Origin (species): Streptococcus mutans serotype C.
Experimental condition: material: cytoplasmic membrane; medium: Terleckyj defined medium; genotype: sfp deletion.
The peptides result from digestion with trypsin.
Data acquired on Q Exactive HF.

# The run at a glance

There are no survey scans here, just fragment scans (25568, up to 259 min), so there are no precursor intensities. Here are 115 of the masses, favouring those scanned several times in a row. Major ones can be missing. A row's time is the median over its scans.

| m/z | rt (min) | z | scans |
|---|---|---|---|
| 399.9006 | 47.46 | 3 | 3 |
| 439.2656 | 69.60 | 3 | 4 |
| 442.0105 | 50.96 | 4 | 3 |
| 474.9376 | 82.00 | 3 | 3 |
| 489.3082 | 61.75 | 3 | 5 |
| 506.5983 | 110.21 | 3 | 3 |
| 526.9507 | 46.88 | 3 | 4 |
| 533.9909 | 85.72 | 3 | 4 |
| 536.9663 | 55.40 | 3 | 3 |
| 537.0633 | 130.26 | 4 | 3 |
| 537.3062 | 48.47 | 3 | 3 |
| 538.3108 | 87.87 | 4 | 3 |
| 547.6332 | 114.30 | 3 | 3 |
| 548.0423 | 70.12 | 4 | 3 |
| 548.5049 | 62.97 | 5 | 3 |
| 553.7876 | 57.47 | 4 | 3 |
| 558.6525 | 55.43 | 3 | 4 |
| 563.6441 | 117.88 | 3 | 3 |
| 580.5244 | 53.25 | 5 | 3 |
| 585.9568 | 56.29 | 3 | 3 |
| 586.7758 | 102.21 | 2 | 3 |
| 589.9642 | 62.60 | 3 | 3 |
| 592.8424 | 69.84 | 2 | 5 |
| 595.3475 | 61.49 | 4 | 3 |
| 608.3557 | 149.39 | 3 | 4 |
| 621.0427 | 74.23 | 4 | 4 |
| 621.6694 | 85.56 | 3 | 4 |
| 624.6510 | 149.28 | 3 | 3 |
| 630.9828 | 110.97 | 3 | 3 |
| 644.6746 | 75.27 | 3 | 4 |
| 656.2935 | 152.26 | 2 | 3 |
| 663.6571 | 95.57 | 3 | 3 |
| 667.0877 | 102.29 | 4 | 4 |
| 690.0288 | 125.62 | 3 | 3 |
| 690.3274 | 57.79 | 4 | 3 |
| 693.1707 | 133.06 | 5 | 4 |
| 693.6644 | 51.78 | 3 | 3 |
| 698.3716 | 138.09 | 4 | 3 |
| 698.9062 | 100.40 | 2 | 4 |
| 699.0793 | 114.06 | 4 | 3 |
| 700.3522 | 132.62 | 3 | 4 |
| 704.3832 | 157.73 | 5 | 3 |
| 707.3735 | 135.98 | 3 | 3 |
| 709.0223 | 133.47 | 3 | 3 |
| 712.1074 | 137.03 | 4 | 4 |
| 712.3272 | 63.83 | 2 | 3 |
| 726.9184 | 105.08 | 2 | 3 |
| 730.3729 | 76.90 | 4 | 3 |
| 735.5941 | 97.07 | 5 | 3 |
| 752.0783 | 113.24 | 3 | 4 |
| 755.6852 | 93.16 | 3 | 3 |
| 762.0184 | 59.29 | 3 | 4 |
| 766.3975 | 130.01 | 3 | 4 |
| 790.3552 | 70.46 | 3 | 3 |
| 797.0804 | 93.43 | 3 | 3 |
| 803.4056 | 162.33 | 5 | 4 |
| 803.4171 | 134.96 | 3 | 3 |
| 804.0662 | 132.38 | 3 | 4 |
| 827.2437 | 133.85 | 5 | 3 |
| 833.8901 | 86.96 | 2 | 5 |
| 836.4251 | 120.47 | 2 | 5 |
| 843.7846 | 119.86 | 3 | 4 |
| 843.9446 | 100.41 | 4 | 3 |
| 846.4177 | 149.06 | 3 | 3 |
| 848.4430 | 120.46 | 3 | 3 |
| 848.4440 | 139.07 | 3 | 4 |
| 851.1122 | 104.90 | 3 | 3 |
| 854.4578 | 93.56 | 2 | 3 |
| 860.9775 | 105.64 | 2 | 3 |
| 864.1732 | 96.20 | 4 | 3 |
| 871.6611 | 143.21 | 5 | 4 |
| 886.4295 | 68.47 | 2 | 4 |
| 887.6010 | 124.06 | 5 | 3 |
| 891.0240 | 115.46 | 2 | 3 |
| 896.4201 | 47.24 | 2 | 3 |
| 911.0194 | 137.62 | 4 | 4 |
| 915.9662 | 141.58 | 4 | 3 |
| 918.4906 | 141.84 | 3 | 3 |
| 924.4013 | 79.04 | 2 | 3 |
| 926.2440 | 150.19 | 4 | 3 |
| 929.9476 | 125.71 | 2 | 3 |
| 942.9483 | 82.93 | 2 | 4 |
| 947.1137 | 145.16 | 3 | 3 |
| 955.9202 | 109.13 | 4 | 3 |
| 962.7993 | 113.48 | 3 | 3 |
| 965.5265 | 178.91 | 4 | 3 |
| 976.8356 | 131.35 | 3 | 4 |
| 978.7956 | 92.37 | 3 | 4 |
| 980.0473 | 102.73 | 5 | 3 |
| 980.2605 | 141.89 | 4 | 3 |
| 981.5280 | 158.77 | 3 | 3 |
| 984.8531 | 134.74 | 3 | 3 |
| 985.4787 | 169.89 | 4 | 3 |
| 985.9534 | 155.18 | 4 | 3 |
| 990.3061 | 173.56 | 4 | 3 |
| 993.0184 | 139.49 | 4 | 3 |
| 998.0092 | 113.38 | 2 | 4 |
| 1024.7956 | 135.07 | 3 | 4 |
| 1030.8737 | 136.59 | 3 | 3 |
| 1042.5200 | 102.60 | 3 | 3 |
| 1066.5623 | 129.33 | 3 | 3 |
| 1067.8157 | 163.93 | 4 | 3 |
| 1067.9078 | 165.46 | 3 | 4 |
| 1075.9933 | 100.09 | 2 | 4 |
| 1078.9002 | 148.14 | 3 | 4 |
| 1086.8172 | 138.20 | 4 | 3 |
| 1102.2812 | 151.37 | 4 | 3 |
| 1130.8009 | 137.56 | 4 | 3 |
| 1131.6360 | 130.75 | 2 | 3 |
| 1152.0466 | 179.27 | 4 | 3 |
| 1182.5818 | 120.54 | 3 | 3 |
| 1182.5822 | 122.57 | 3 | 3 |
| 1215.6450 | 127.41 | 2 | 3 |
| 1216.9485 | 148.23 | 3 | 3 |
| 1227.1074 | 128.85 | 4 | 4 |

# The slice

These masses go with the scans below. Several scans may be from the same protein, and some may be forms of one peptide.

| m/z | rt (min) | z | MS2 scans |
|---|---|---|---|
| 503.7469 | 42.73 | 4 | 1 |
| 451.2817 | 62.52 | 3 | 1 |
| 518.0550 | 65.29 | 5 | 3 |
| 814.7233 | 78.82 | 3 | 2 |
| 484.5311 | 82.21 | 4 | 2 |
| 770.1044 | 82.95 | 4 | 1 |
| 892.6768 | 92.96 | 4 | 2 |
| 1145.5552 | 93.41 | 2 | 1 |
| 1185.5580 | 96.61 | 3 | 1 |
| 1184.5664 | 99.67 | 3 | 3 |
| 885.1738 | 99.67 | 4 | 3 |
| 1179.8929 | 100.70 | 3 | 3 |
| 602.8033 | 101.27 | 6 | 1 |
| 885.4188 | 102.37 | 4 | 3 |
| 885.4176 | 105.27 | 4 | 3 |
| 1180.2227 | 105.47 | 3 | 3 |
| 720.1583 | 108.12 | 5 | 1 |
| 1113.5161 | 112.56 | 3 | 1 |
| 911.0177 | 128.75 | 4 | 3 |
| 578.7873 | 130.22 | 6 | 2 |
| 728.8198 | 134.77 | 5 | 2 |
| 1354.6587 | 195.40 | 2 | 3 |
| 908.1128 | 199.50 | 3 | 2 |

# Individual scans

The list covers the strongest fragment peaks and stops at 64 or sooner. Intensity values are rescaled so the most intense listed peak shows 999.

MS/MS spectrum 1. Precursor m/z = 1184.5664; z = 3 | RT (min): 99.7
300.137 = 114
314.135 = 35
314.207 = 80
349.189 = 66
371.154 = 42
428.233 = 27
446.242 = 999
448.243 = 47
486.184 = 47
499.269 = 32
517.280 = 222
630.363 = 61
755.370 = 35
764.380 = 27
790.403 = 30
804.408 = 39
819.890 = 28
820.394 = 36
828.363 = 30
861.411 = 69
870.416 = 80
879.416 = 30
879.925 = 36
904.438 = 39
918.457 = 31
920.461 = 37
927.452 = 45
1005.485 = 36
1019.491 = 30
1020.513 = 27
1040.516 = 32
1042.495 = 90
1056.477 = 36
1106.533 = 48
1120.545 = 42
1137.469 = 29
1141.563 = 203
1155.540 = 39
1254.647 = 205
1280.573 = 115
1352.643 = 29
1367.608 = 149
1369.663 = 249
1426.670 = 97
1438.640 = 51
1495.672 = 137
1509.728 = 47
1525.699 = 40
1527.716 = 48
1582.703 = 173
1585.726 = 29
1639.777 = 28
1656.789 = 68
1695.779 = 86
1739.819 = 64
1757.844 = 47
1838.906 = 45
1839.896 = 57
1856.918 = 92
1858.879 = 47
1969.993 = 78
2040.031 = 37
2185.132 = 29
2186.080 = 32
Proposed peptides:
1. TIVFNTNHDVLDGTETVISGASC[+71.0371]TTNC[+57.0215]LAPMAK (0.90)
Protein: Glyceraldehyde-3-phosphate dehydrogenase (gapC, Q8DVV3)
Fragment annotation:
ion	m/z
APM internal	300.137
b3	314.207
y3	349.189
y4-H2O	428.233
y4	446.242
y5	517.280
y6	630.363
b14-H2O++	755.370
b14++	764.380
b7	790.403
b15-H2O++	819.890
b15-NH3++	820.394
b16-H2O++	870.416
b16++	879.416
b16++ 13C	879.925
y8	904.438
y9	1005.485
b19-NH3++	1020.513
b9	1042.495
y10	1106.533
b10	1141.563
b11	1254.647
y11	1280.573
b12-NH3	1352.643
y12	1367.608
b12	1369.663
y13	1438.640
y14	1495.672
b14-H2O	1509.728
y15	1582.703
b15-NH3	1639.777
b15	1656.789
y16	1695.779
b16-H2O	1739.819
b16	1757.844
b17-H2O	1838.906
b17-NH3	1839.896
b17	1856.918
b18	1969.993

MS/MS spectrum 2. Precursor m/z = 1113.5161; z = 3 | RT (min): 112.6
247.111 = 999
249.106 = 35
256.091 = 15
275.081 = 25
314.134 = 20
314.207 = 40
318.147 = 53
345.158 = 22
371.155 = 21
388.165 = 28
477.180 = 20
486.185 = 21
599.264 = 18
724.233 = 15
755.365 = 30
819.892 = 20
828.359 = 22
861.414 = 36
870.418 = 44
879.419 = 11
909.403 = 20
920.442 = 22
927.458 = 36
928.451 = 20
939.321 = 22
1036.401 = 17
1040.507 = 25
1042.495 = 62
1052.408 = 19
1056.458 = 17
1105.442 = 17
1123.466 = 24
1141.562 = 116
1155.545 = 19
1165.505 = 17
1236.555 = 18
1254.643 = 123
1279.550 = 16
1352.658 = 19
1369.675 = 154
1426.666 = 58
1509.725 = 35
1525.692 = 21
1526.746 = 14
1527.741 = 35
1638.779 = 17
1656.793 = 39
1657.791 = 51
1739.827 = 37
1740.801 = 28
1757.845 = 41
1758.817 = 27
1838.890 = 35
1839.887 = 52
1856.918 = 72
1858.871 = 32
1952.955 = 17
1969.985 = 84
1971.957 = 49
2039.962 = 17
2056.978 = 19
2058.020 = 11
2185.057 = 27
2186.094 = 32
Relative to scan 1, the neutral mass is about 213.15 Da lighter. Shared peaks include scan 1's b9, b10, b11, b12, b15, b16, b16++ and b18.
Proposed peptides:
1. TIVFNTNHDVLDGTETVISGASC[+57.0215]TTNC[+57.0215]LAPM (0.99)
Protein: Glyceraldehyde-3-phosphate dehydrogenase (gapC, Q8DVV3)
Fragment annotation:
ion	m/z
y2	247.111
NC[+57.0215] internal	275.081
b3	314.207
y3	318.147
C[+57.0215]LA internal	345.158
NC[+57.0215]L internal	388.165
b14-H2O++	755.365
b15-H2O++	819.892
b16-H2O++	870.418
b16++	879.419
b17-NH3++	920.442
b8	927.458
b9	1042.495
b10	1141.562
b11	1254.643
b12-NH3	1352.658
b12	1369.675
b14-H2O	1509.725
b14	1527.741
b15-H2O	1638.779
b15	1656.793
b15 13C	1657.791
b16-H2O	1739.827
b16-NH3	1740.801
b16	1757.845
b17-H2O	1838.890
b17-NH3	1839.887
b18-NH3	1952.955
b18	1969.985
b21	2185.057

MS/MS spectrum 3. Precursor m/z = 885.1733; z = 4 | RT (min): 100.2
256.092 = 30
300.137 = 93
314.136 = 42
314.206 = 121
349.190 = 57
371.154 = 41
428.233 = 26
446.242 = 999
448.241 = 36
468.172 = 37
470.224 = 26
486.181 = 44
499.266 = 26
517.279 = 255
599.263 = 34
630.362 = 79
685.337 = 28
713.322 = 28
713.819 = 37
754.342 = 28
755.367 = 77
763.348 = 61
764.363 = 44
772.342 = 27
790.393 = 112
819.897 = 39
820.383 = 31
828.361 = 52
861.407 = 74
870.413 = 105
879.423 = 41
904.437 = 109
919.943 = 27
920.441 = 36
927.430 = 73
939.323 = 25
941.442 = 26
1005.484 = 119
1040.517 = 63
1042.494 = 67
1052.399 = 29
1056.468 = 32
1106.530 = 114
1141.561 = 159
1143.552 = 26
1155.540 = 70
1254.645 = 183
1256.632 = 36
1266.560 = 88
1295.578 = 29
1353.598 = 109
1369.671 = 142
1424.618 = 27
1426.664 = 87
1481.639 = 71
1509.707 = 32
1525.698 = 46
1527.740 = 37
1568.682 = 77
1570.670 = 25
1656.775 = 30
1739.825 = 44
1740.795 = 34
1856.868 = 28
Against scan 1, this peptide measures about 14.01 Da lighter. Shared peaks include scan 1's b16++, y3, y4, y5, y6, y8, y9 and y10. Moved by the same mass: that scan's y11 to 1266.560, y12 to 1353.598, y13 to 1424.618, y14 to 1481.639, y15 to 1568.682.
Proposed peptides:
1. TIVFNTNHDVLDGTETVISGASC[+57.0215]TTNC[+57.0215]LAPMAK (0.99)
Protein: Glyceraldehyde-3-phosphate dehydrogenase (gapC, Q8DVV3)
Fragment annotation:
ion	m/z
APM internal	300.137
b3	314.206
y3	349.190
y4-H2O	428.233
y4	446.242
y5	517.279
y6	630.362
b12++	685.337
b14-H2O++	755.367
y7	790.393
b15-H2O++	819.897
b15-NH3++	820.383
b16-H2O++	870.413
b16++	879.423
y8	904.437
b17-H2O++	919.943
b17-NH3++	920.441
y18++	941.442
y9	1005.484
b9	1042.494
y10	1106.530
b10	1141.561
b11	1254.645
y11	1266.560
y12	1353.598
b12	1369.671
y13	1424.618
y14	1481.639
b14	1527.740
y15	1568.682
b15	1656.775
b16-H2O	1739.825
b16-NH3	1740.795

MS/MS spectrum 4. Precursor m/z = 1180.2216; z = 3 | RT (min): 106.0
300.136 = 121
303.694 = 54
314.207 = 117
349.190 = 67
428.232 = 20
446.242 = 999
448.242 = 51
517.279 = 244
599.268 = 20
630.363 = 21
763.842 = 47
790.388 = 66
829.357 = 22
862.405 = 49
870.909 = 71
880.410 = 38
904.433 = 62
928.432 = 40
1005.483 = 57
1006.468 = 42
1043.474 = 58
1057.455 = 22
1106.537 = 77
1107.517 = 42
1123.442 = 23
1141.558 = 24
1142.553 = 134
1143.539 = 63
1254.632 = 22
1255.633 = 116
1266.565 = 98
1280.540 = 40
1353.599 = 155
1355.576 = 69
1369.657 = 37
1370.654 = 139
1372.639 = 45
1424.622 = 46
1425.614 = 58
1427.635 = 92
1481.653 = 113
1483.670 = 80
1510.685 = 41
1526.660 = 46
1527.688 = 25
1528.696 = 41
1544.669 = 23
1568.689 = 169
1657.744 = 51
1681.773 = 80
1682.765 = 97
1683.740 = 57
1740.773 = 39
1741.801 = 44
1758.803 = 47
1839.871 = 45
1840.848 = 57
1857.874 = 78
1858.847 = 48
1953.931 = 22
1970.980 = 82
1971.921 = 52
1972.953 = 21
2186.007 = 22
Against scan 3, this peptide measures about 0.98 Da heavier. The peaks in common include that scan's y8, y9, y10, y11, y12, y13, y14 and y15. Moved by the same mass: scan 3's b9 to 1043.474, b10 to 1142.553, b11 to 1255.633, b12 to 1370.654, b15 to 1657.744.
Proposed peptides:
1. TIVFNTN[+0.9840]HDVLDGTETVISGASC[+57.0215]TTNC[+57.0215]LAPMAK (0.50)
2. TIVFN[+0.9840]TNHDVLDGTETVISGASC[+57.0215]TTNC[+57.0215]LAPMAK (0.45)
Too few site-determining ions to place the modification firmly.
Protein: Glyceraldehyde-3-phosphate dehydrogenase (gapC, Q8DVV3)
Fragment annotation (best match):
ion	m/z
APM internal	300.136
b3	314.207
y3	349.190
y4-H2O	428.232
y4	446.242
y5	517.279
y6	630.363
y7	790.388
b16-H2O++	870.909
y8	904.433
y9	1005.483
b9	1043.474
y10	1106.537
b10	1142.553
b11	1255.633
y11	1266.565
y12	1353.599
b12	1370.654
y13	1424.622
y13 13C	1425.614
y14	1481.653
y15	1568.689
b15	1657.744
y16	1681.773
y16 13C	1682.765
b16-H2O	1740.773
b16-NH3	1741.801
b16	1758.803
b17-H2O	1839.871
b17-NH3	1840.848
b17	1857.874
b18-NH3	1953.931
b18	1970.980

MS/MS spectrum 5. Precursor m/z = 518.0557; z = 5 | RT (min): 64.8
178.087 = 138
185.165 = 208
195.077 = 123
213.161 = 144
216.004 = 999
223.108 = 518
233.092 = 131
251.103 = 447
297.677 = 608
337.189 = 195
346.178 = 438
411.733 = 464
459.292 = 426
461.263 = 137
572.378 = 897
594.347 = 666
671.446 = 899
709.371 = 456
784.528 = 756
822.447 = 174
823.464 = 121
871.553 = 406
Proposed peptides:
1. EGLM[+15.9949]TTIHAYTGDQMVLDGPHRK (0.40)
2. EGLMTTIHAYTGDQM[+15.9949]VLDGPHRK (0.20)
Too few site-determining ions to place the modification firmly.
Protein: Glyceraldehyde-3-phosphate dehydrogenase (gapC, Q8DVV3), if the peptide is right
Fragment annotation (best match):
ion	m/z
y5++	297.677
y7++	411.733
y8++	461.263
y5	594.347
y6	709.371
y7	822.447

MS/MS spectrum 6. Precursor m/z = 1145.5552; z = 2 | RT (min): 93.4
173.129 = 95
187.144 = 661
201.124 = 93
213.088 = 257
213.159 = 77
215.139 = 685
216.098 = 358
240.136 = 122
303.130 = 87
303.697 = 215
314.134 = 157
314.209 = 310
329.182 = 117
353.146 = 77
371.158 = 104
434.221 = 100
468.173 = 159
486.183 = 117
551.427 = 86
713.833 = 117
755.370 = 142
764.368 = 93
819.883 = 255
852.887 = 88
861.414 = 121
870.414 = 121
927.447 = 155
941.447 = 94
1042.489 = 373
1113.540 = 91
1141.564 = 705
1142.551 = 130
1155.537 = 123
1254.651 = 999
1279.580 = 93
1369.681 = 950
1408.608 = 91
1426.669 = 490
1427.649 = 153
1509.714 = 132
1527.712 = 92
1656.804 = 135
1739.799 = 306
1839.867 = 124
Against scan 2, the neutral mass is about 1048.43 Da lighter. The peaks in common include that scan's b3, b9, b10, b11, b12 and b15.
Proposed peptides:
1. TIVFNTNHDVLDGTETVISGAS (0.90)
Protein: Glyceraldehyde-3-phosphate dehydrogenase (gapC, Q8DVV3)
Fragment annotation:
ion	m/z
TV-CO internal	173.129
a2	187.144
TV internal	201.124
IV internal	213.159
b2	215.139
y3-H2O	216.098
y4-H2O	303.130
b3	314.209
ISGA internal	329.182
y5	434.221
b14-H2O++	755.370
b14++	764.368
b15-H2O++	819.883
b16-H2O++	870.414
b9	1042.489
b10	1141.564
b11	1254.651
b12	1369.681
b13	1426.669
b14-H2O	1509.714
b15	1656.804
b16-H2O	1739.799
b17-NH3	1839.867

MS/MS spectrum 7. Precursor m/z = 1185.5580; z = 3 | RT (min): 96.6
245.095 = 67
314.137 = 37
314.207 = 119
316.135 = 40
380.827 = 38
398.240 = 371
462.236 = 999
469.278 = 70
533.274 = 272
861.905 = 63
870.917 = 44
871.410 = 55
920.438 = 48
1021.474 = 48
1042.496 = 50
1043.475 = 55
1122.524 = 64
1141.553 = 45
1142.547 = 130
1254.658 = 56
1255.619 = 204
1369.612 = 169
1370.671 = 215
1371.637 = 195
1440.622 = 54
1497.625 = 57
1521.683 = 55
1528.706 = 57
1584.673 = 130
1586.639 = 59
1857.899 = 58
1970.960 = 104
Proposed peptides:
1. TIVFNTN[+0.9840]HDVLDGTETVISGASC[+57.0215]TTNC[+57.0215]LAPM[+15.9949]AK (0.50)
2. TIVFN[+0.9840]TNHDVLDGTETVISGASC[+57.0215]TTNC[+57.0215]LAPM[+15.9949]AK (0.45)
Too few site-determining ions to place the modification firmly.
Protein: Glyceraldehyde-3-phosphate dehydrogenase (gapC, Q8DVV3)
Fragment annotation (best match):
ion	m/z
PM[+15.9949] internal	245.095
b3	314.207
y4-CH4SO	398.240
y4	462.236
y5-CH4SO	469.278
y5	533.274
b16-H2O++	870.917
b16-NH3++	871.410
y8	920.438
y9	1021.474
b9	1043.475
y10	1122.524
b10	1142.547
b11	1255.619
y12	1369.612
b12	1370.671
y13	1440.622
y14	1497.625
b14	1528.706
y15	1584.673
b17	1857.899
b18	1970.960

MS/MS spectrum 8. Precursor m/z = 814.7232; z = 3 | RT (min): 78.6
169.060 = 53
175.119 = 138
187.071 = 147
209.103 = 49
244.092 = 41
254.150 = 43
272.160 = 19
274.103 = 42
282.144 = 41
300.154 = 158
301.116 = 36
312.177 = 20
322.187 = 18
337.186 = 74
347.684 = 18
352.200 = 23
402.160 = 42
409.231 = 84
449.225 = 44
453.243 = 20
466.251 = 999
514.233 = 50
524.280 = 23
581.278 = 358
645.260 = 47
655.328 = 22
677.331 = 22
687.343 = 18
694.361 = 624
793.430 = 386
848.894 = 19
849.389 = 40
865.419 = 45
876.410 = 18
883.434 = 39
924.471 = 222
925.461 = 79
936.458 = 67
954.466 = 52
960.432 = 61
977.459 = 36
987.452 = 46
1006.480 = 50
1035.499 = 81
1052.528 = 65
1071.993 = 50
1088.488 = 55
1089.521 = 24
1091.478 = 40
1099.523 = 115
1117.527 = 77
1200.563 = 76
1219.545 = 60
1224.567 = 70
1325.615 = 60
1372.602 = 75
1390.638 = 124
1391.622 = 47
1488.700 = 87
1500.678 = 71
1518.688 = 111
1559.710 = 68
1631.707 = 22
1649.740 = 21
Proposed peptides:
1. EGLMTTIHAYTGDQMVLDGPHR (0.99)
Protein: Glyceraldehyde-3-phosphate dehydrogenase (gapC, Q8DVV3)
Fragment annotation:
ion	m/z
b2-H2O	169.060
y1	175.119
b2	187.071
HA internal	209.103
DQ internal	244.092
a3	272.160
TGD internal	274.103
b3-H2O	282.144
b3	300.154
GDQ internal	301.116
y2	312.177
IHA internal	322.187
y6++	347.684
TGDQ internal	402.160
y3	409.231
y4-NH3	449.225
TTIH internal	453.243
y4	466.251
b5-H2O	514.233
y5	581.278
y6-NH3	677.331
y6	694.361
y7	793.430
y15++	848.894
b8-H2O	865.419
b8	883.434
y8	924.471
b9-H2O	936.458
b9	954.466
y18++	1006.480
y9-NH3	1035.499
y9	1052.528
y19++	1071.993
b10-H2O	1099.523
b10	1117.527
b11-H2O	1200.563
y11	1224.567
y12	1325.615
b13-H2O	1372.602
b13	1390.638
y13	1488.700
b14-H2O	1500.678
b14	1518.688
y14	1559.710
b15-H2O	1631.707
b15	1649.740

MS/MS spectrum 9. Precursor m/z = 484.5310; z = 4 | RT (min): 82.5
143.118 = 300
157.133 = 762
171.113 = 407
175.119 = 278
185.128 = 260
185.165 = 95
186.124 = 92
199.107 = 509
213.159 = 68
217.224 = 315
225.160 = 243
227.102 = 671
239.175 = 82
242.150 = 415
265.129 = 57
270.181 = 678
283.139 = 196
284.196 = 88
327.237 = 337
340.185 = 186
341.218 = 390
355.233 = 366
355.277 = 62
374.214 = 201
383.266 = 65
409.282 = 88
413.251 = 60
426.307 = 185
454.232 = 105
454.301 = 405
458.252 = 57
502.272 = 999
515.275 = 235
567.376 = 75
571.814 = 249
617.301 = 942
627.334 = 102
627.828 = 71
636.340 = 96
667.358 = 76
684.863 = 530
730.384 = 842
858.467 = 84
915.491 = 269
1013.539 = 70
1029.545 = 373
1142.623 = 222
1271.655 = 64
Proposed peptides:
1. AIGLVIPELNGKLDGAAQR (0.99)
Protein: Glyceraldehyde-3-phosphate dehydrogenase (gapC, Q8DVV3)
Fragment annotation:
ion	m/z
IG-CO internal	143.118
a2	157.133
IG internal	171.113
y1	175.119
b2	185.128
LV-CO internal	185.165
GK internal	186.124
PE-CO internal	199.107
LV internal	213.159
PE internal	227.102
b3	242.150
GLV internal	270.181
IGL internal	284.196
a4	327.237
IPE internal	340.185
b4	355.233
y3	374.214
IGLV internal	383.266
LNGK internal	413.251
a5	426.307
PELN internal	454.232
b5	454.301
y9++	458.252
y5	502.272
y10++	515.275
b6	567.376
y11++	571.814
y6	617.301
y12-H2O++	627.334
y12-NH3++	627.828
y12++	636.340
y13++	684.863
y7	730.384
y8	858.467
y9	915.491
y10	1029.545
y11	1142.623
y12	1271.655

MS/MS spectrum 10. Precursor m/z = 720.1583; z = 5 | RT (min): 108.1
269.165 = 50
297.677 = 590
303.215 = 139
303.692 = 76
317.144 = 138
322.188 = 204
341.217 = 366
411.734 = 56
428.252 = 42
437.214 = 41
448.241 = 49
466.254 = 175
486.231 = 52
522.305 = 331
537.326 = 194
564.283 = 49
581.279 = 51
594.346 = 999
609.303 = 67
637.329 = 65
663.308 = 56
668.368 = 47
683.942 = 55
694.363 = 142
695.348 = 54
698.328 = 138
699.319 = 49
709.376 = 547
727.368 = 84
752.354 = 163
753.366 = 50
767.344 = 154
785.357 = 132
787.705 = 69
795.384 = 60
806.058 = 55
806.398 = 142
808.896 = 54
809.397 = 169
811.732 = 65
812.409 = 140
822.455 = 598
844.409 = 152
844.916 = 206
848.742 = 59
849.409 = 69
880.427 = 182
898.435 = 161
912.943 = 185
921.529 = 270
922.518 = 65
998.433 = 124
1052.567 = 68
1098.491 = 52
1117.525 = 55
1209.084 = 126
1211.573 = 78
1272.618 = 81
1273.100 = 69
Proposed peptides:
1. ALHDNFSIKEGLMTTIHAYTGDQMVLDGPHRK picked at isotope +1 (0.45)
Protein: Glyceraldehyde-3-phosphate dehydrogenase (gapC, Q8DVV3), if the peptide is right
Fragment annotation:
ion	m/z
y4++	269.165
y5++	297.677
y2	303.215
b3	322.188
y7++	411.734
IKEG internal	428.252
b4	437.214
GPHR internal	448.241
y4	537.326
y5	594.346
b6	698.328
y6	709.376
y13++	727.368
b7-H2O	767.344
b7	785.357
b22+++	806.058
b22+++ 13C	806.398
y14++	808.896
y14++ 13C	809.397
y7	822.455
y15++	844.409
y15++ 13C	844.916
b23+++	848.742
b8-H2O	880.427
b8	898.435
y16++	912.943
y8	921.529
y9	1052.567
b23++	1272.618

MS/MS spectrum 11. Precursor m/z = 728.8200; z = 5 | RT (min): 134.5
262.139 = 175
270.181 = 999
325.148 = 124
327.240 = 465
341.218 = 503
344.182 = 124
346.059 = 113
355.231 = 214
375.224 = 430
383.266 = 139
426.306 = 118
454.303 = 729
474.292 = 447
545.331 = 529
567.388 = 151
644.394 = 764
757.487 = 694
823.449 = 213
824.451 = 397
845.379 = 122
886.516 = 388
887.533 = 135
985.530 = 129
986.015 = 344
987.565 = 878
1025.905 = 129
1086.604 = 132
Against scan 9, the neutral mass is about 1704.97 Da heavier. Shared peaks include scan 9's b4, b5 and b6.
Proposed peptides:
1. AIGLVIPELNGKLDGAAQRVPVPTGSVTELVAVLDK (0.90)
Protein: Glyceraldehyde-3-phosphate dehydrogenase (gapC, Q8DVV3)
Fragment annotation:
ion	m/z
y2	262.139
GLV internal	270.181
a4	327.240
TEL internal	344.182
b4	355.231
y3	375.224
IGLV internal	383.266
a5	426.306
b5	454.303
y4	474.292
y5	545.331
b6	567.388
y6	644.394
y7	757.487
y8	886.516
y9	987.565

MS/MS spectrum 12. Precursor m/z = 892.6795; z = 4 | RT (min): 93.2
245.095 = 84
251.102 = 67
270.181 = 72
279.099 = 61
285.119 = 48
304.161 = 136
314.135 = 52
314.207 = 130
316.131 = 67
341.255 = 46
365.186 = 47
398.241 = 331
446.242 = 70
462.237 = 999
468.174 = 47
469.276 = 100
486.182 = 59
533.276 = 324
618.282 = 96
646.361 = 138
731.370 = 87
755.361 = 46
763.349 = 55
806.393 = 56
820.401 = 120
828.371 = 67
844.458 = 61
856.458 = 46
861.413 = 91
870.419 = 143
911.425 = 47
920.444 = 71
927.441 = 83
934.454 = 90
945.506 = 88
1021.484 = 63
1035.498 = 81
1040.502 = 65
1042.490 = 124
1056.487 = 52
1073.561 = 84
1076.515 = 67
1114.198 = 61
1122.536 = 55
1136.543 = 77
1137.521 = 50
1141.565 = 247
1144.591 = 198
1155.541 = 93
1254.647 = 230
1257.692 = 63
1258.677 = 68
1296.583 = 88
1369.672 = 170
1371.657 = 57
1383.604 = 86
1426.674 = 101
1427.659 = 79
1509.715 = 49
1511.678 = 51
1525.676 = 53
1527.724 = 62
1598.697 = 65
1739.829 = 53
Relative to scan 1, this peptide measures about 16.01 Da heavier. The peaks in common include that scan's b3, b9, b10, b11 and b12. Shifted by that mass: scan 1's y6 to 646.361, y11 to 1296.583, y12 to 1383.604, y14 to 1511.678, y15 to 1598.697.
Proposed peptides:
1. TIVFNTNHDVLDGTETVISGASC[+57.0215]TTNC[+71.0371]LAPM[+15.9949]AK (0.90)
Protein: Glyceraldehyde-3-phosphate dehydrogenase (gapC, Q8DVV3)
Fragment annotation:
ion	m/z
PM[+15.9949] internal	245.095
b3	314.207
APM[+15.9949] internal	316.131
y3	365.186
y4-CH4SO	398.241
y4	462.237
y5-CH4SO	469.276
y5	533.276
y6	646.361
b14-H2O++	755.361
y7	820.401
b16-H2O++	870.419
b17-NH3++	920.444
y8	934.454
y9	1035.498
b9	1042.490
y10	1136.543
b10	1141.565
b11	1254.647
y11	1296.583
b12	1369.672
y12	1383.604
b14-H2O	1509.715
y14	1511.678
b14	1527.724
y15	1598.697
b16-H2O	1739.829

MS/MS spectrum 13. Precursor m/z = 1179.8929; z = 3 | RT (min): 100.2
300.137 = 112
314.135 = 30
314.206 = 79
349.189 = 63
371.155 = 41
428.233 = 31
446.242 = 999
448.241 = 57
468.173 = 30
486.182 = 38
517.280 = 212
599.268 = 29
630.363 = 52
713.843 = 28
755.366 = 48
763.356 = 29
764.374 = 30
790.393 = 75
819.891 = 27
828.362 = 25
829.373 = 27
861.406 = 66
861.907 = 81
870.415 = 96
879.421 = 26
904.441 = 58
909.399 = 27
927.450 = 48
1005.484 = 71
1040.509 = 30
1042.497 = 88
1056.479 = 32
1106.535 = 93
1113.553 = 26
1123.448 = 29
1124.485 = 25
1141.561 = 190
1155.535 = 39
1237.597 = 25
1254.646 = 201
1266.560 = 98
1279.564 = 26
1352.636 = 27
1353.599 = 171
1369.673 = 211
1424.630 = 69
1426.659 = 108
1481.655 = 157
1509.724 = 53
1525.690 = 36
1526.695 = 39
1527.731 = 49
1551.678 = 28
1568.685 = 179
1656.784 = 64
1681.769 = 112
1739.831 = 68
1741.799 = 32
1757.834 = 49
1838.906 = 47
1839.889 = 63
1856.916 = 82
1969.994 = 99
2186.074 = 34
The same neutral mass as scan 3, at another charge and at about the same time. Shared peaks include that scan's y8, y9, y10, y11, y12, y13, y14 and y15.
Proposed peptides:
1. TIVFNTNHDVLDGTETVISGASC[+57.0215]TTNC[+57.0215]LAPMAK (0.99)
Protein: Glyceraldehyde-3-phosphate dehydrogenase (gapC, Q8DVV3)
Fragment annotation:
ion	m/z
APM internal	300.137
b3	314.206
y3	349.189
y4-H2O	428.233
y4	446.242
y5	517.280
y6	630.363
b13++	713.843
b14-H2O++	755.366
b14++	764.374
y7	790.393
b15-H2O++	819.891
b16-H2O++	870.415
b16++	879.421
y8	904.441
y9	1005.484
b9	1042.497
y10	1106.535
b10	1141.561
b11	1254.646
y11	1266.560
b12-NH3	1352.636
y12	1353.599
b12	1369.673
y13	1424.630
y14	1481.655
b14-H2O	1509.724
b14	1527.731
y15	1568.685
b15	1656.784
y16	1681.769
b16-H2O	1739.831
b16	1757.834
b17-H2O	1838.906
b17-NH3	1839.889
b17	1856.916
b18	1969.994

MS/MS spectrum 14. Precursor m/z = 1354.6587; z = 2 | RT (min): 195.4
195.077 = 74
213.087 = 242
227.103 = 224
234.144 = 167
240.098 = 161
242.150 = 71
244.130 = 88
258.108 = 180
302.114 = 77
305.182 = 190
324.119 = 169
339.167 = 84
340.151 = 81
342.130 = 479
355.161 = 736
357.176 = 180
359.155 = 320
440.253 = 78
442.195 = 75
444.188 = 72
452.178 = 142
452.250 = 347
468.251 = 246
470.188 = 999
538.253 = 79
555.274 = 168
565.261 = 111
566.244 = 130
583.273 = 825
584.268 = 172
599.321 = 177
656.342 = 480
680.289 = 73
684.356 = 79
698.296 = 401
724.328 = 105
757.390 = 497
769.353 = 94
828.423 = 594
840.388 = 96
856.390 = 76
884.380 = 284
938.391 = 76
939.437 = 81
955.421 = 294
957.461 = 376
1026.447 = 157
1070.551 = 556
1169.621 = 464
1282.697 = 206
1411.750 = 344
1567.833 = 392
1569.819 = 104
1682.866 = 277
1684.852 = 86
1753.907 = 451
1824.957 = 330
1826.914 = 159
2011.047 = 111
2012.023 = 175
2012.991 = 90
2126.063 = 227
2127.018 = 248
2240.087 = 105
Proposed peptides:
1. DPEQIDWAADGVEIVLEATGFFASK (0.99)
Protein: Glyceraldehyde-3-phosphate dehydrogenase (gapC, Q8DVV3)
Fragment annotation:
ion	m/z
b2-H2O	195.077
b2	213.087
PE internal	227.103
y2	234.144
EQ-H2O internal	240.098
QI internal	242.150
EQ internal	258.108
DW internal	302.114
y3	305.182
b3-H2O	324.119
b3	342.130
PEQ internal	355.161
QID internal	357.176
EATG internal	359.155
a4	442.195
DWAA internal	444.188
b4-H2O	452.178
y4	452.250
b4	470.188
a5	555.274
b5-H2O	565.261
b5-NH3	566.244
b5	583.273
y5	599.321
y6	656.342
b6-H2O	680.289
b6	698.296
y7	757.390
PEQIDW internal	769.353
y8	828.423
a7	856.390
b7	884.380
b8-NH3	938.391
b8	955.421
y9	957.461
b9	1026.447
y10	1070.551
y11	1169.621
y12	1282.697
y13	1411.750
y15	1567.833
y16	1682.866
y17	1753.907
y18	1824.957
y19	2011.047
y20	2126.063

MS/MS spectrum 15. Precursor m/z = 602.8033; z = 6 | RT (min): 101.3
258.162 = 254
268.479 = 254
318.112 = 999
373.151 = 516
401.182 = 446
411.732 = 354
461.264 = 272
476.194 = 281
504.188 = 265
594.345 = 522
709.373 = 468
Proposed peptides:
1. ALHDNFSIKEGLM[+15.9949]TTIHAYTGDQMVLDGPHRK (0.35)
2. ALHDNFSIKEGLMTTIHAYTGDQM[+15.9949]VLDGPHRK (0.20)
Too few site-determining ions to place the modification firmly.
Protein: Glyceraldehyde-3-phosphate dehydrogenase (gapC, Q8DVV3), if the peptide is right
Fragment annotation (best match):
ion	m/z
y7++	411.732
y8++	461.264
y5	594.345
y6	709.373

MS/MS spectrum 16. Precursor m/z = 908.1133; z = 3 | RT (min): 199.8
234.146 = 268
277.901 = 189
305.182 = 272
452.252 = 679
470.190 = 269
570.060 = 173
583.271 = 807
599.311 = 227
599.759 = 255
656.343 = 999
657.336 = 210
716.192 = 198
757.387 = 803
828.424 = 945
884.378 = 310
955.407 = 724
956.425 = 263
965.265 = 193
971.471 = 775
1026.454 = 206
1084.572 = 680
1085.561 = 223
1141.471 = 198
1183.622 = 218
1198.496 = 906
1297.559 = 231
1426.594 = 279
Against scan 14, this peptide measures about 14.02 Da heavier. Recurring here: that scan's b9, y2, y3, y4, y5, y6, y7 and y8. Moved by the same mass: that scan's y9 to 971.471, y10 to 1084.572, y11 to 1183.622.
Proposed peptides:
1. DPEQIDWAADGVEIVLE[+14.0157]ATGFFASK (0.90)
Protein: Glyceraldehyde-3-phosphate dehydrogenase (gapC, Q8DVV3)
Fragment annotation:
ion	m/z
y2	234.146
y3	305.182
y4	452.252
b4	470.190
b5	583.271
y5	599.311
y6	656.343
y7	757.387
y8	828.424
b7	884.378
b8	955.407
y9	971.471
b9	1026.454
y10	1084.572
b10	1141.471
y11	1183.622
b11	1198.496
b12	1297.559
b13	1426.594

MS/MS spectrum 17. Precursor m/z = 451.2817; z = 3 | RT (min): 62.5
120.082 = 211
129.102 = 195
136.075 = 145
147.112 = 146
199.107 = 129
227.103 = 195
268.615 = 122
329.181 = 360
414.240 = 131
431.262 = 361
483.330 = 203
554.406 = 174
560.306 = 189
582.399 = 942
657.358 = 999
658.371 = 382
Proposed peptides:
1. KAIGLVIPELNGK (0.99)
Protein: Glyceraldehyde-3-phosphate dehydrogenase (gapC, Q8DVV3)
Fragment annotation:
ion	m/z
y1-H2O	129.102
y1	147.112
PE-CO internal	199.107
PE internal	227.103
y6++	329.181
y4-NH3	414.240
y4	431.262
b5	483.330
a6	554.406
y5	560.306
b6	582.399
y6	657.358

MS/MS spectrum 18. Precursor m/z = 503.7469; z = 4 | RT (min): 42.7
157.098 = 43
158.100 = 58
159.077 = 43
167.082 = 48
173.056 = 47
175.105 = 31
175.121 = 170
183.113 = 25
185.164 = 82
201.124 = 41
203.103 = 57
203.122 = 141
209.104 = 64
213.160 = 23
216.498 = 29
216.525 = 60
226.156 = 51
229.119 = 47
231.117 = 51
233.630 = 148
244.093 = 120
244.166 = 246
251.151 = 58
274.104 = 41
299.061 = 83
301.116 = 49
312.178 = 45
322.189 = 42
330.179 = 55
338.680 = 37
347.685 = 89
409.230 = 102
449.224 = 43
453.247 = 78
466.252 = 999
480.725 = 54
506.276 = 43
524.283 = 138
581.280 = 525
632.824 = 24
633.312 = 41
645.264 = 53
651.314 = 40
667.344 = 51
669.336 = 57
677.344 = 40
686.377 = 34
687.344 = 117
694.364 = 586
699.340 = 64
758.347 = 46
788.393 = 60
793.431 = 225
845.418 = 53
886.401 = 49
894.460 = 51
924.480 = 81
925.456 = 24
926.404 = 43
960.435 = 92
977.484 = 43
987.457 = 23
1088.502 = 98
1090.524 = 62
Compared with scan 8, this peptide measures about 430.19 Da lighter. The peaks in common include scan 8's y2, y3, y4, y5, y6, y6++, y7 and y8. Shifted by that mass: that scan's b8 to 453.247 (b4 here), b9 to 524.283 (b5 here), b10 to 687.344 (b6 here), b13 to 960.435 (b9 here), b14 to 1088.502 (b10 here).
Proposed peptides:
1. TTIHAYTGDQMVLDGPHR (0.99)
Protein: Glyceraldehyde-3-phosphate dehydrogenase (gapC, Q8DVV3)
Fragment annotation:
ion	m/z
TG internal	159.077
GD internal	173.056
a2	175.105
y1	175.121
VL-CO internal	185.164
LD-CO internal	201.124
b2	203.103
MV-CO internal	203.122
HA internal	209.104
VL internal	213.160
LD internal	229.119
MV internal	231.117
y4++	233.630
DQ internal	244.093
IH internal	251.151
TGD internal	274.104
GDQ internal	301.116
y2	312.178
IHA internal	322.189
y6-H2O++	338.680
y6++	347.685
y3	409.230
y4-NH3	449.224
b4	453.247
y4	466.252
b9++	480.725
b5-H2O	506.276
b5	524.283
y5	581.280
b6-H2O	669.336
b6	687.344
y6	694.364
b7	788.393
y7	793.431
b8	845.418
y8	924.480
b9	960.435
b10	1088.502

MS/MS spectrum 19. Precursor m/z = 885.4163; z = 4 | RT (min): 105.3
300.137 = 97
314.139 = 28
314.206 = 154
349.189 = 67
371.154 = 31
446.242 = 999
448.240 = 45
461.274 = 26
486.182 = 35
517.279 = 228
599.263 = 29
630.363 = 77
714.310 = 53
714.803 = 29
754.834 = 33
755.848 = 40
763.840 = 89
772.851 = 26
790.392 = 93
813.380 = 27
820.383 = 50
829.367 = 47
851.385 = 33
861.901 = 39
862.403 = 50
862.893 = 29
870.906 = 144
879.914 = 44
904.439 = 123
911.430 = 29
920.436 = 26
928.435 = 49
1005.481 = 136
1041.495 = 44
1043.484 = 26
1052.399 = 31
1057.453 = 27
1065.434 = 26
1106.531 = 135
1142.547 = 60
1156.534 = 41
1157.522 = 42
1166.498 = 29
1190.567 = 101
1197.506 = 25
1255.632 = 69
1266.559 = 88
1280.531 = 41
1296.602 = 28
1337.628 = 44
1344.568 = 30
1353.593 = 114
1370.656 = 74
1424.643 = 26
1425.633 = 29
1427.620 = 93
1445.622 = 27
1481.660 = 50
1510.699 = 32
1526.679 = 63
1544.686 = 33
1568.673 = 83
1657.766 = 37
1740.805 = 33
Compared with scan 3, the neutral mass is about 0.97 Da heavier. Recurring here: scan 3's y8, y9, y10, y11, y12, y13, y14 and y15. Moved by the same mass: scan 3's b9 to 1043.484, b10 to 1142.547, b11 to 1255.632, b12 to 1370.656, b15 to 1657.766.
Proposed peptides:
1. TIVFN[+0.9840]TNHDVLDGTETVISGASC[+57.0215]TTNC[+57.0215]LAPMAK (0.50)
2. TIVFNTN[+0.9840]HDVLDGTETVISGASC[+57.0215]TTNC[+57.0215]LAPMAK (0.45)
Too few site-determining ions to place the modification firmly.
Protein: Glyceraldehyde-3-phosphate dehydrogenase (gapC, Q8DVV3)
Fragment annotation (best match):
ion	m/z
APM internal	300.137
b3	314.206
y3	349.189
y4	446.242
b4	461.274
y5	517.279
y6	630.363
y7	790.392
b15-H2O++	820.383
b16-H2O++	870.906
b16++	879.914
y8	904.439
b8-NH3	911.430
b17-H2O++	920.436
y9	1005.481
b9	1043.484
y10	1106.531
b10	1142.547
b11	1255.632
y11	1266.559
y12	1353.593
b12	1370.656
y13	1424.643
y14	1481.660
b14-H2O	1510.699
y15	1568.673
b15	1657.766
b16-H2O	1740.805

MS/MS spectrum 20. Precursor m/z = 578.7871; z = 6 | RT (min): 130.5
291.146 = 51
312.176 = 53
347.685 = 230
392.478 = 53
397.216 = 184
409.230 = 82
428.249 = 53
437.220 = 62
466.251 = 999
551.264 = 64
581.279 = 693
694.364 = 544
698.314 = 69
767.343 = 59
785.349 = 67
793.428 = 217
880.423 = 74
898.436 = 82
Relative to scan 8, the neutral mass is about 1025.53 Da heavier. Recurring here: scan 8's y2, y3, y4, y5, y6, y6++ and y7.
Proposed peptides:
1. ALHDNFSIKEGLMTTIHAYTGDQMVLDGPHR (0.90)
Protein: Glyceraldehyde-3-phosphate dehydrogenase (gapC, Q8DVV3)
Fragment annotation:
ion	m/z
y5++	291.146
y2	312.176
y6++	347.685
y7++	397.216
y3	409.230
IKEG internal	428.249
b4	437.220
y4	466.251
b5	551.264
y5	581.279
y6	694.364
b6	698.314
b7-H2O	767.343
b7	785.349
y7	793.428
b8-H2O	880.423
b8	898.436

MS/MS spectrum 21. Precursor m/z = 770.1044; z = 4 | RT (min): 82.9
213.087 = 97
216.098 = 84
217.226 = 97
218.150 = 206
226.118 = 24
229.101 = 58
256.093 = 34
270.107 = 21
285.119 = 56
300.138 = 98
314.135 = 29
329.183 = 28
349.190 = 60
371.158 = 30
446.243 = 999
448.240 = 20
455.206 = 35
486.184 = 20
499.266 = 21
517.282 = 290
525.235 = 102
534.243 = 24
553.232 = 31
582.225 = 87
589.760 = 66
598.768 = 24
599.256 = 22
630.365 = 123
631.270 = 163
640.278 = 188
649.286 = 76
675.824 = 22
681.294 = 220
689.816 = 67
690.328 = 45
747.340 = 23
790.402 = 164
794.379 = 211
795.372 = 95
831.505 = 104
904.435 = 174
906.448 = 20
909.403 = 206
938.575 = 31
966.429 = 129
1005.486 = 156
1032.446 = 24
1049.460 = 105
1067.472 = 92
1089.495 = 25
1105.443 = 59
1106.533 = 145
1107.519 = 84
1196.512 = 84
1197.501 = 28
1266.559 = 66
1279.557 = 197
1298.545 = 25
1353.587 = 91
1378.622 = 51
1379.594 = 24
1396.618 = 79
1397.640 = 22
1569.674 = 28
Compared with scan 13, this peptide measures about 460.27 Da lighter. Recurring here: scan 13's y5, y6, y7, y8, y9, y10, y11 and y12. Shifted by that mass: scan 13's b9 to 582.225 (b5 here), b10 to 681.294 (b6 here), b11 to 794.379 (b7 here), b12 to 909.403 (b8 here), b14 to 1067.472 (b10 here).
Proposed peptides:
1. NTNHDVLDGTETVISGASC[+57.0215]TTNC[+57.0215]LAPMAK (0.99)
Protein: Glyceraldehyde-3-phosphate dehydrogenase (gapC, Q8DVV3)
Fragment annotation:
ion	m/z
b2	216.098
y2	218.150
PM internal	229.101
APM internal	300.138
ISGA internal	329.183
y3	349.190
y4	446.243
b8++	455.206
y5	517.282
b10-H2O++	525.235
b10++	534.243
b5	582.225
b11-H2O++	589.760
b11++	598.768
y6	630.365
b12-H2O++	640.278
b12++	649.286
b6	681.294
b13-H2O++	689.816
y7	790.402
b7	794.379
y8	904.435
b8	909.403
b9	966.429
y9	1005.486
b10-H2O	1049.460
b10	1067.472
y10-NH3	1089.495
y10	1106.533
b11	1196.512
y11	1266.559
b12-H2O	1279.557
y12	1353.587
b13-H2O	1378.622
b13-NH3	1379.594
b13	1396.618

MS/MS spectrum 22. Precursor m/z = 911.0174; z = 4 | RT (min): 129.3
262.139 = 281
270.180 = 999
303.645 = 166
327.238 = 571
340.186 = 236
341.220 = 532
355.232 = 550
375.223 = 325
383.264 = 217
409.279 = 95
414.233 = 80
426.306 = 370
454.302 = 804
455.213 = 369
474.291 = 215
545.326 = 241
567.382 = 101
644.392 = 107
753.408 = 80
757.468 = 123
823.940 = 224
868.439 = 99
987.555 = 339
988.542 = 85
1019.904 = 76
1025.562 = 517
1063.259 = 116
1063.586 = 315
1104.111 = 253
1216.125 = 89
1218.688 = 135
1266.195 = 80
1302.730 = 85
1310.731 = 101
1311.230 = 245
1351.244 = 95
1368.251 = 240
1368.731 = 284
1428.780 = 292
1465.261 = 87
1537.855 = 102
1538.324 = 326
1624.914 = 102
Against scan 11, the neutral mass is about 0.98 Da heavier. Shared peaks include that scan's b5, b6, y2, y3, y4, y5, y6 and y9.
Proposed peptides:
1. AIGLVIPELN[+0.9840]GKLDGAAQRVPVPTGSVTELVAVLDK (0.85)
Protein: Glyceraldehyde-3-phosphate dehydrogenase (gapC, Q8DVV3)
Fragment annotation:
ion	m/z
y2	262.139
GLV internal	270.180
a4	327.238
IPE internal	340.186
b4	355.232
y3	375.223
IGLV internal	383.264
LN[+0.9840]GK internal	414.233
a5	426.306
b5	454.302
PELN[+0.9840] internal	455.213
y4	474.291
y5	545.326
b6	567.382
y6	644.392
y7	757.468
y9	987.555
y30+++	1025.562
y31+++	1063.259
y31+++ 13C	1063.586
y22++	1104.111
y26++	1310.731
y26++ 13C	1311.230
y27++	1368.251
y14	1428.780
y30++	1537.855
y16	1624.914

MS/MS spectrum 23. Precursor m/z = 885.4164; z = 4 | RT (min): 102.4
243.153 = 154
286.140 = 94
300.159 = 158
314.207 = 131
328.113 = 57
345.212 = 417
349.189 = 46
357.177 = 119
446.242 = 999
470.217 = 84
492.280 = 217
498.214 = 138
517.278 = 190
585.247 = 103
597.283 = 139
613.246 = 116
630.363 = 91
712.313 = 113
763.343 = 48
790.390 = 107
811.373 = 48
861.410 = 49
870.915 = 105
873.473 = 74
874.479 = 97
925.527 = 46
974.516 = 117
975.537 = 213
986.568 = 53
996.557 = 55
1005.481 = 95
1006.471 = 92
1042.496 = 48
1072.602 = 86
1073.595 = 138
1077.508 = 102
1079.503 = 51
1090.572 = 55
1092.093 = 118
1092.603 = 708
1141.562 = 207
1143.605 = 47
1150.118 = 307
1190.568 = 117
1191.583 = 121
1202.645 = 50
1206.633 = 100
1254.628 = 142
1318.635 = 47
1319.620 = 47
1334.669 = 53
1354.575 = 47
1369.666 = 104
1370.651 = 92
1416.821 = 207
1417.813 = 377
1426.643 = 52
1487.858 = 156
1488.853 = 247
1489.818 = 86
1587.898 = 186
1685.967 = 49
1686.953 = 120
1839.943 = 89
Against scan 3, the neutral mass is about 0.97 Da heavier. Recurring here: scan 3's b10, b11, b12, y3, y4, y5, y6 and y7. Shifted by that mass: that scan's y9 to 1006.471, y12 to 1354.575.
Proposed peptides:
1. TIVFNTNHDVLDGTETVISGASC[+57.0215]TTN[+0.9840]C[+57.0215]LAPMAK (0.75)
Protein: Glyceraldehyde-3-phosphate dehydrogenase (gapC, Q8DVV3), if the peptide is right
Fragment annotation:
ion	m/z
LDG internal	286.140
b3	314.207
y3	349.189
y4	446.242
y5	517.278
y6	630.363
y7	790.390
b16-NH3++	870.915
y9	1006.471
b9	1042.496
b10	1141.562
b11	1254.628
y12	1354.575
b12	1369.666

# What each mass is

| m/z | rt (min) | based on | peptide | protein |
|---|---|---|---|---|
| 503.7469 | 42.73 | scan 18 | TTIHAYTGDQMVLDGPHR | gapC |
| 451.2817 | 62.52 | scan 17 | KAIGLVIPELNGK | gapC |
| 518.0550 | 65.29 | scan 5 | EGLM[+15.9949]TTIHAYTGDQMVLDGPHRK (only a guess) | gapC, if the peptide is right |
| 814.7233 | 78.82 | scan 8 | EGLMTTIHAYTGDQMVLDGPHR | gapC |
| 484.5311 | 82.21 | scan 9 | AIGLVIPELNGKLDGAAQR | gapC |
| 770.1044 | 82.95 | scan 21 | NTNHDVLDGTETVISGASC[+57.0215]TTNC[+57.0215]LAPMAK | gapC |
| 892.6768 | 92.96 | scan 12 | TIVFNTNHDVLDGTETVISGASC[+57.0215]TTNC[+71.0371]LAPM[+15.9949]AK | gapC |
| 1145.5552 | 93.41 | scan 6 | TIVFNTNHDVLDGTETVISGAS | gapC |
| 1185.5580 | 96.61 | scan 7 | TIVFNTN[+0.9840]HDVLDGTETVISGASC[+57.0215]TTNC[+57.0215]LAPM[+15.9949]AK (site uncertain) | gapC |
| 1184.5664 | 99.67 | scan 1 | TIVFNTNHDVLDGTETVISGASC[+71.0371]TTNC[+57.0215]LAPMAK | gapC |
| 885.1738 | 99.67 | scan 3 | TIVFNTNHDVLDGTETVISGASC[+57.0215]TTNC[+57.0215]LAPMAK | gapC |
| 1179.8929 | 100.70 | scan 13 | TIVFNTNHDVLDGTETVISGASC[+57.0215]TTNC[+57.0215]LAPMAK | gapC |
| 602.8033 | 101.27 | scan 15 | ALHDNFSIKEGLM[+15.9949]TTIHAYTGDQMVLDGPHRK (only a guess) | gapC, if the peptide is right |
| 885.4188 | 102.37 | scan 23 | TIVFNTNHDVLDGTETVISGASC[+57.0215]TTN[+0.9840]C[+57.0215]LAPMAK (uncertain) | gapC, if the peptide is right |
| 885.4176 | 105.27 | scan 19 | TIVFN[+0.9840]TNHDVLDGTETVISGASC[+57.0215]TTNC[+57.0215]LAPMAK (site uncertain) | gapC |
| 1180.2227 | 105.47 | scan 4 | TIVFNTN[+0.9840]HDVLDGTETVISGASC[+57.0215]TTNC[+57.0215]LAPMAK (site uncertain) | gapC |
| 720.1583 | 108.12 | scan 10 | ALHDNFSIKEGLMTTIHAYTGDQMVLDGPHRK picked at isotope +1 (only a guess) | gapC, if the peptide is right |
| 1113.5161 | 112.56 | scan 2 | TIVFNTNHDVLDGTETVISGASC[+57.0215]TTNC[+57.0215]LAPM | gapC |
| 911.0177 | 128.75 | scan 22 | AIGLVIPELN[+0.9840]GKLDGAAQRVPVPTGSVTELVAVLDK | gapC |
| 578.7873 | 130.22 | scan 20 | ALHDNFSIKEGLMTTIHAYTGDQMVLDGPHR | gapC |
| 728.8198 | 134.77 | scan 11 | AIGLVIPELNGKLDGAAQRVPVPTGSVTELVAVLDK | gapC |
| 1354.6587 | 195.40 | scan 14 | DPEQIDWAADGVEIVLEATGFFASK | gapC |
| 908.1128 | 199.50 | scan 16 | DPEQIDWAADGVEIVLE[+14.0157]ATGFFASK | gapC |

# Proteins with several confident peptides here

- Scans 1, 2, 3, 4, 6, 7, 8, 9, 11, 12, 13, 14, 16, 17, 18, 19, 20, 21 and 22: 11 peptides of Glyceraldehyde-3-phosphate dehydrogenase (gapC, Q8DVV3). These scans cover residues 79-103, 131-194 and 217-253 of its 337 residues. Scans 5, 10, 15 and 23 may belong here too.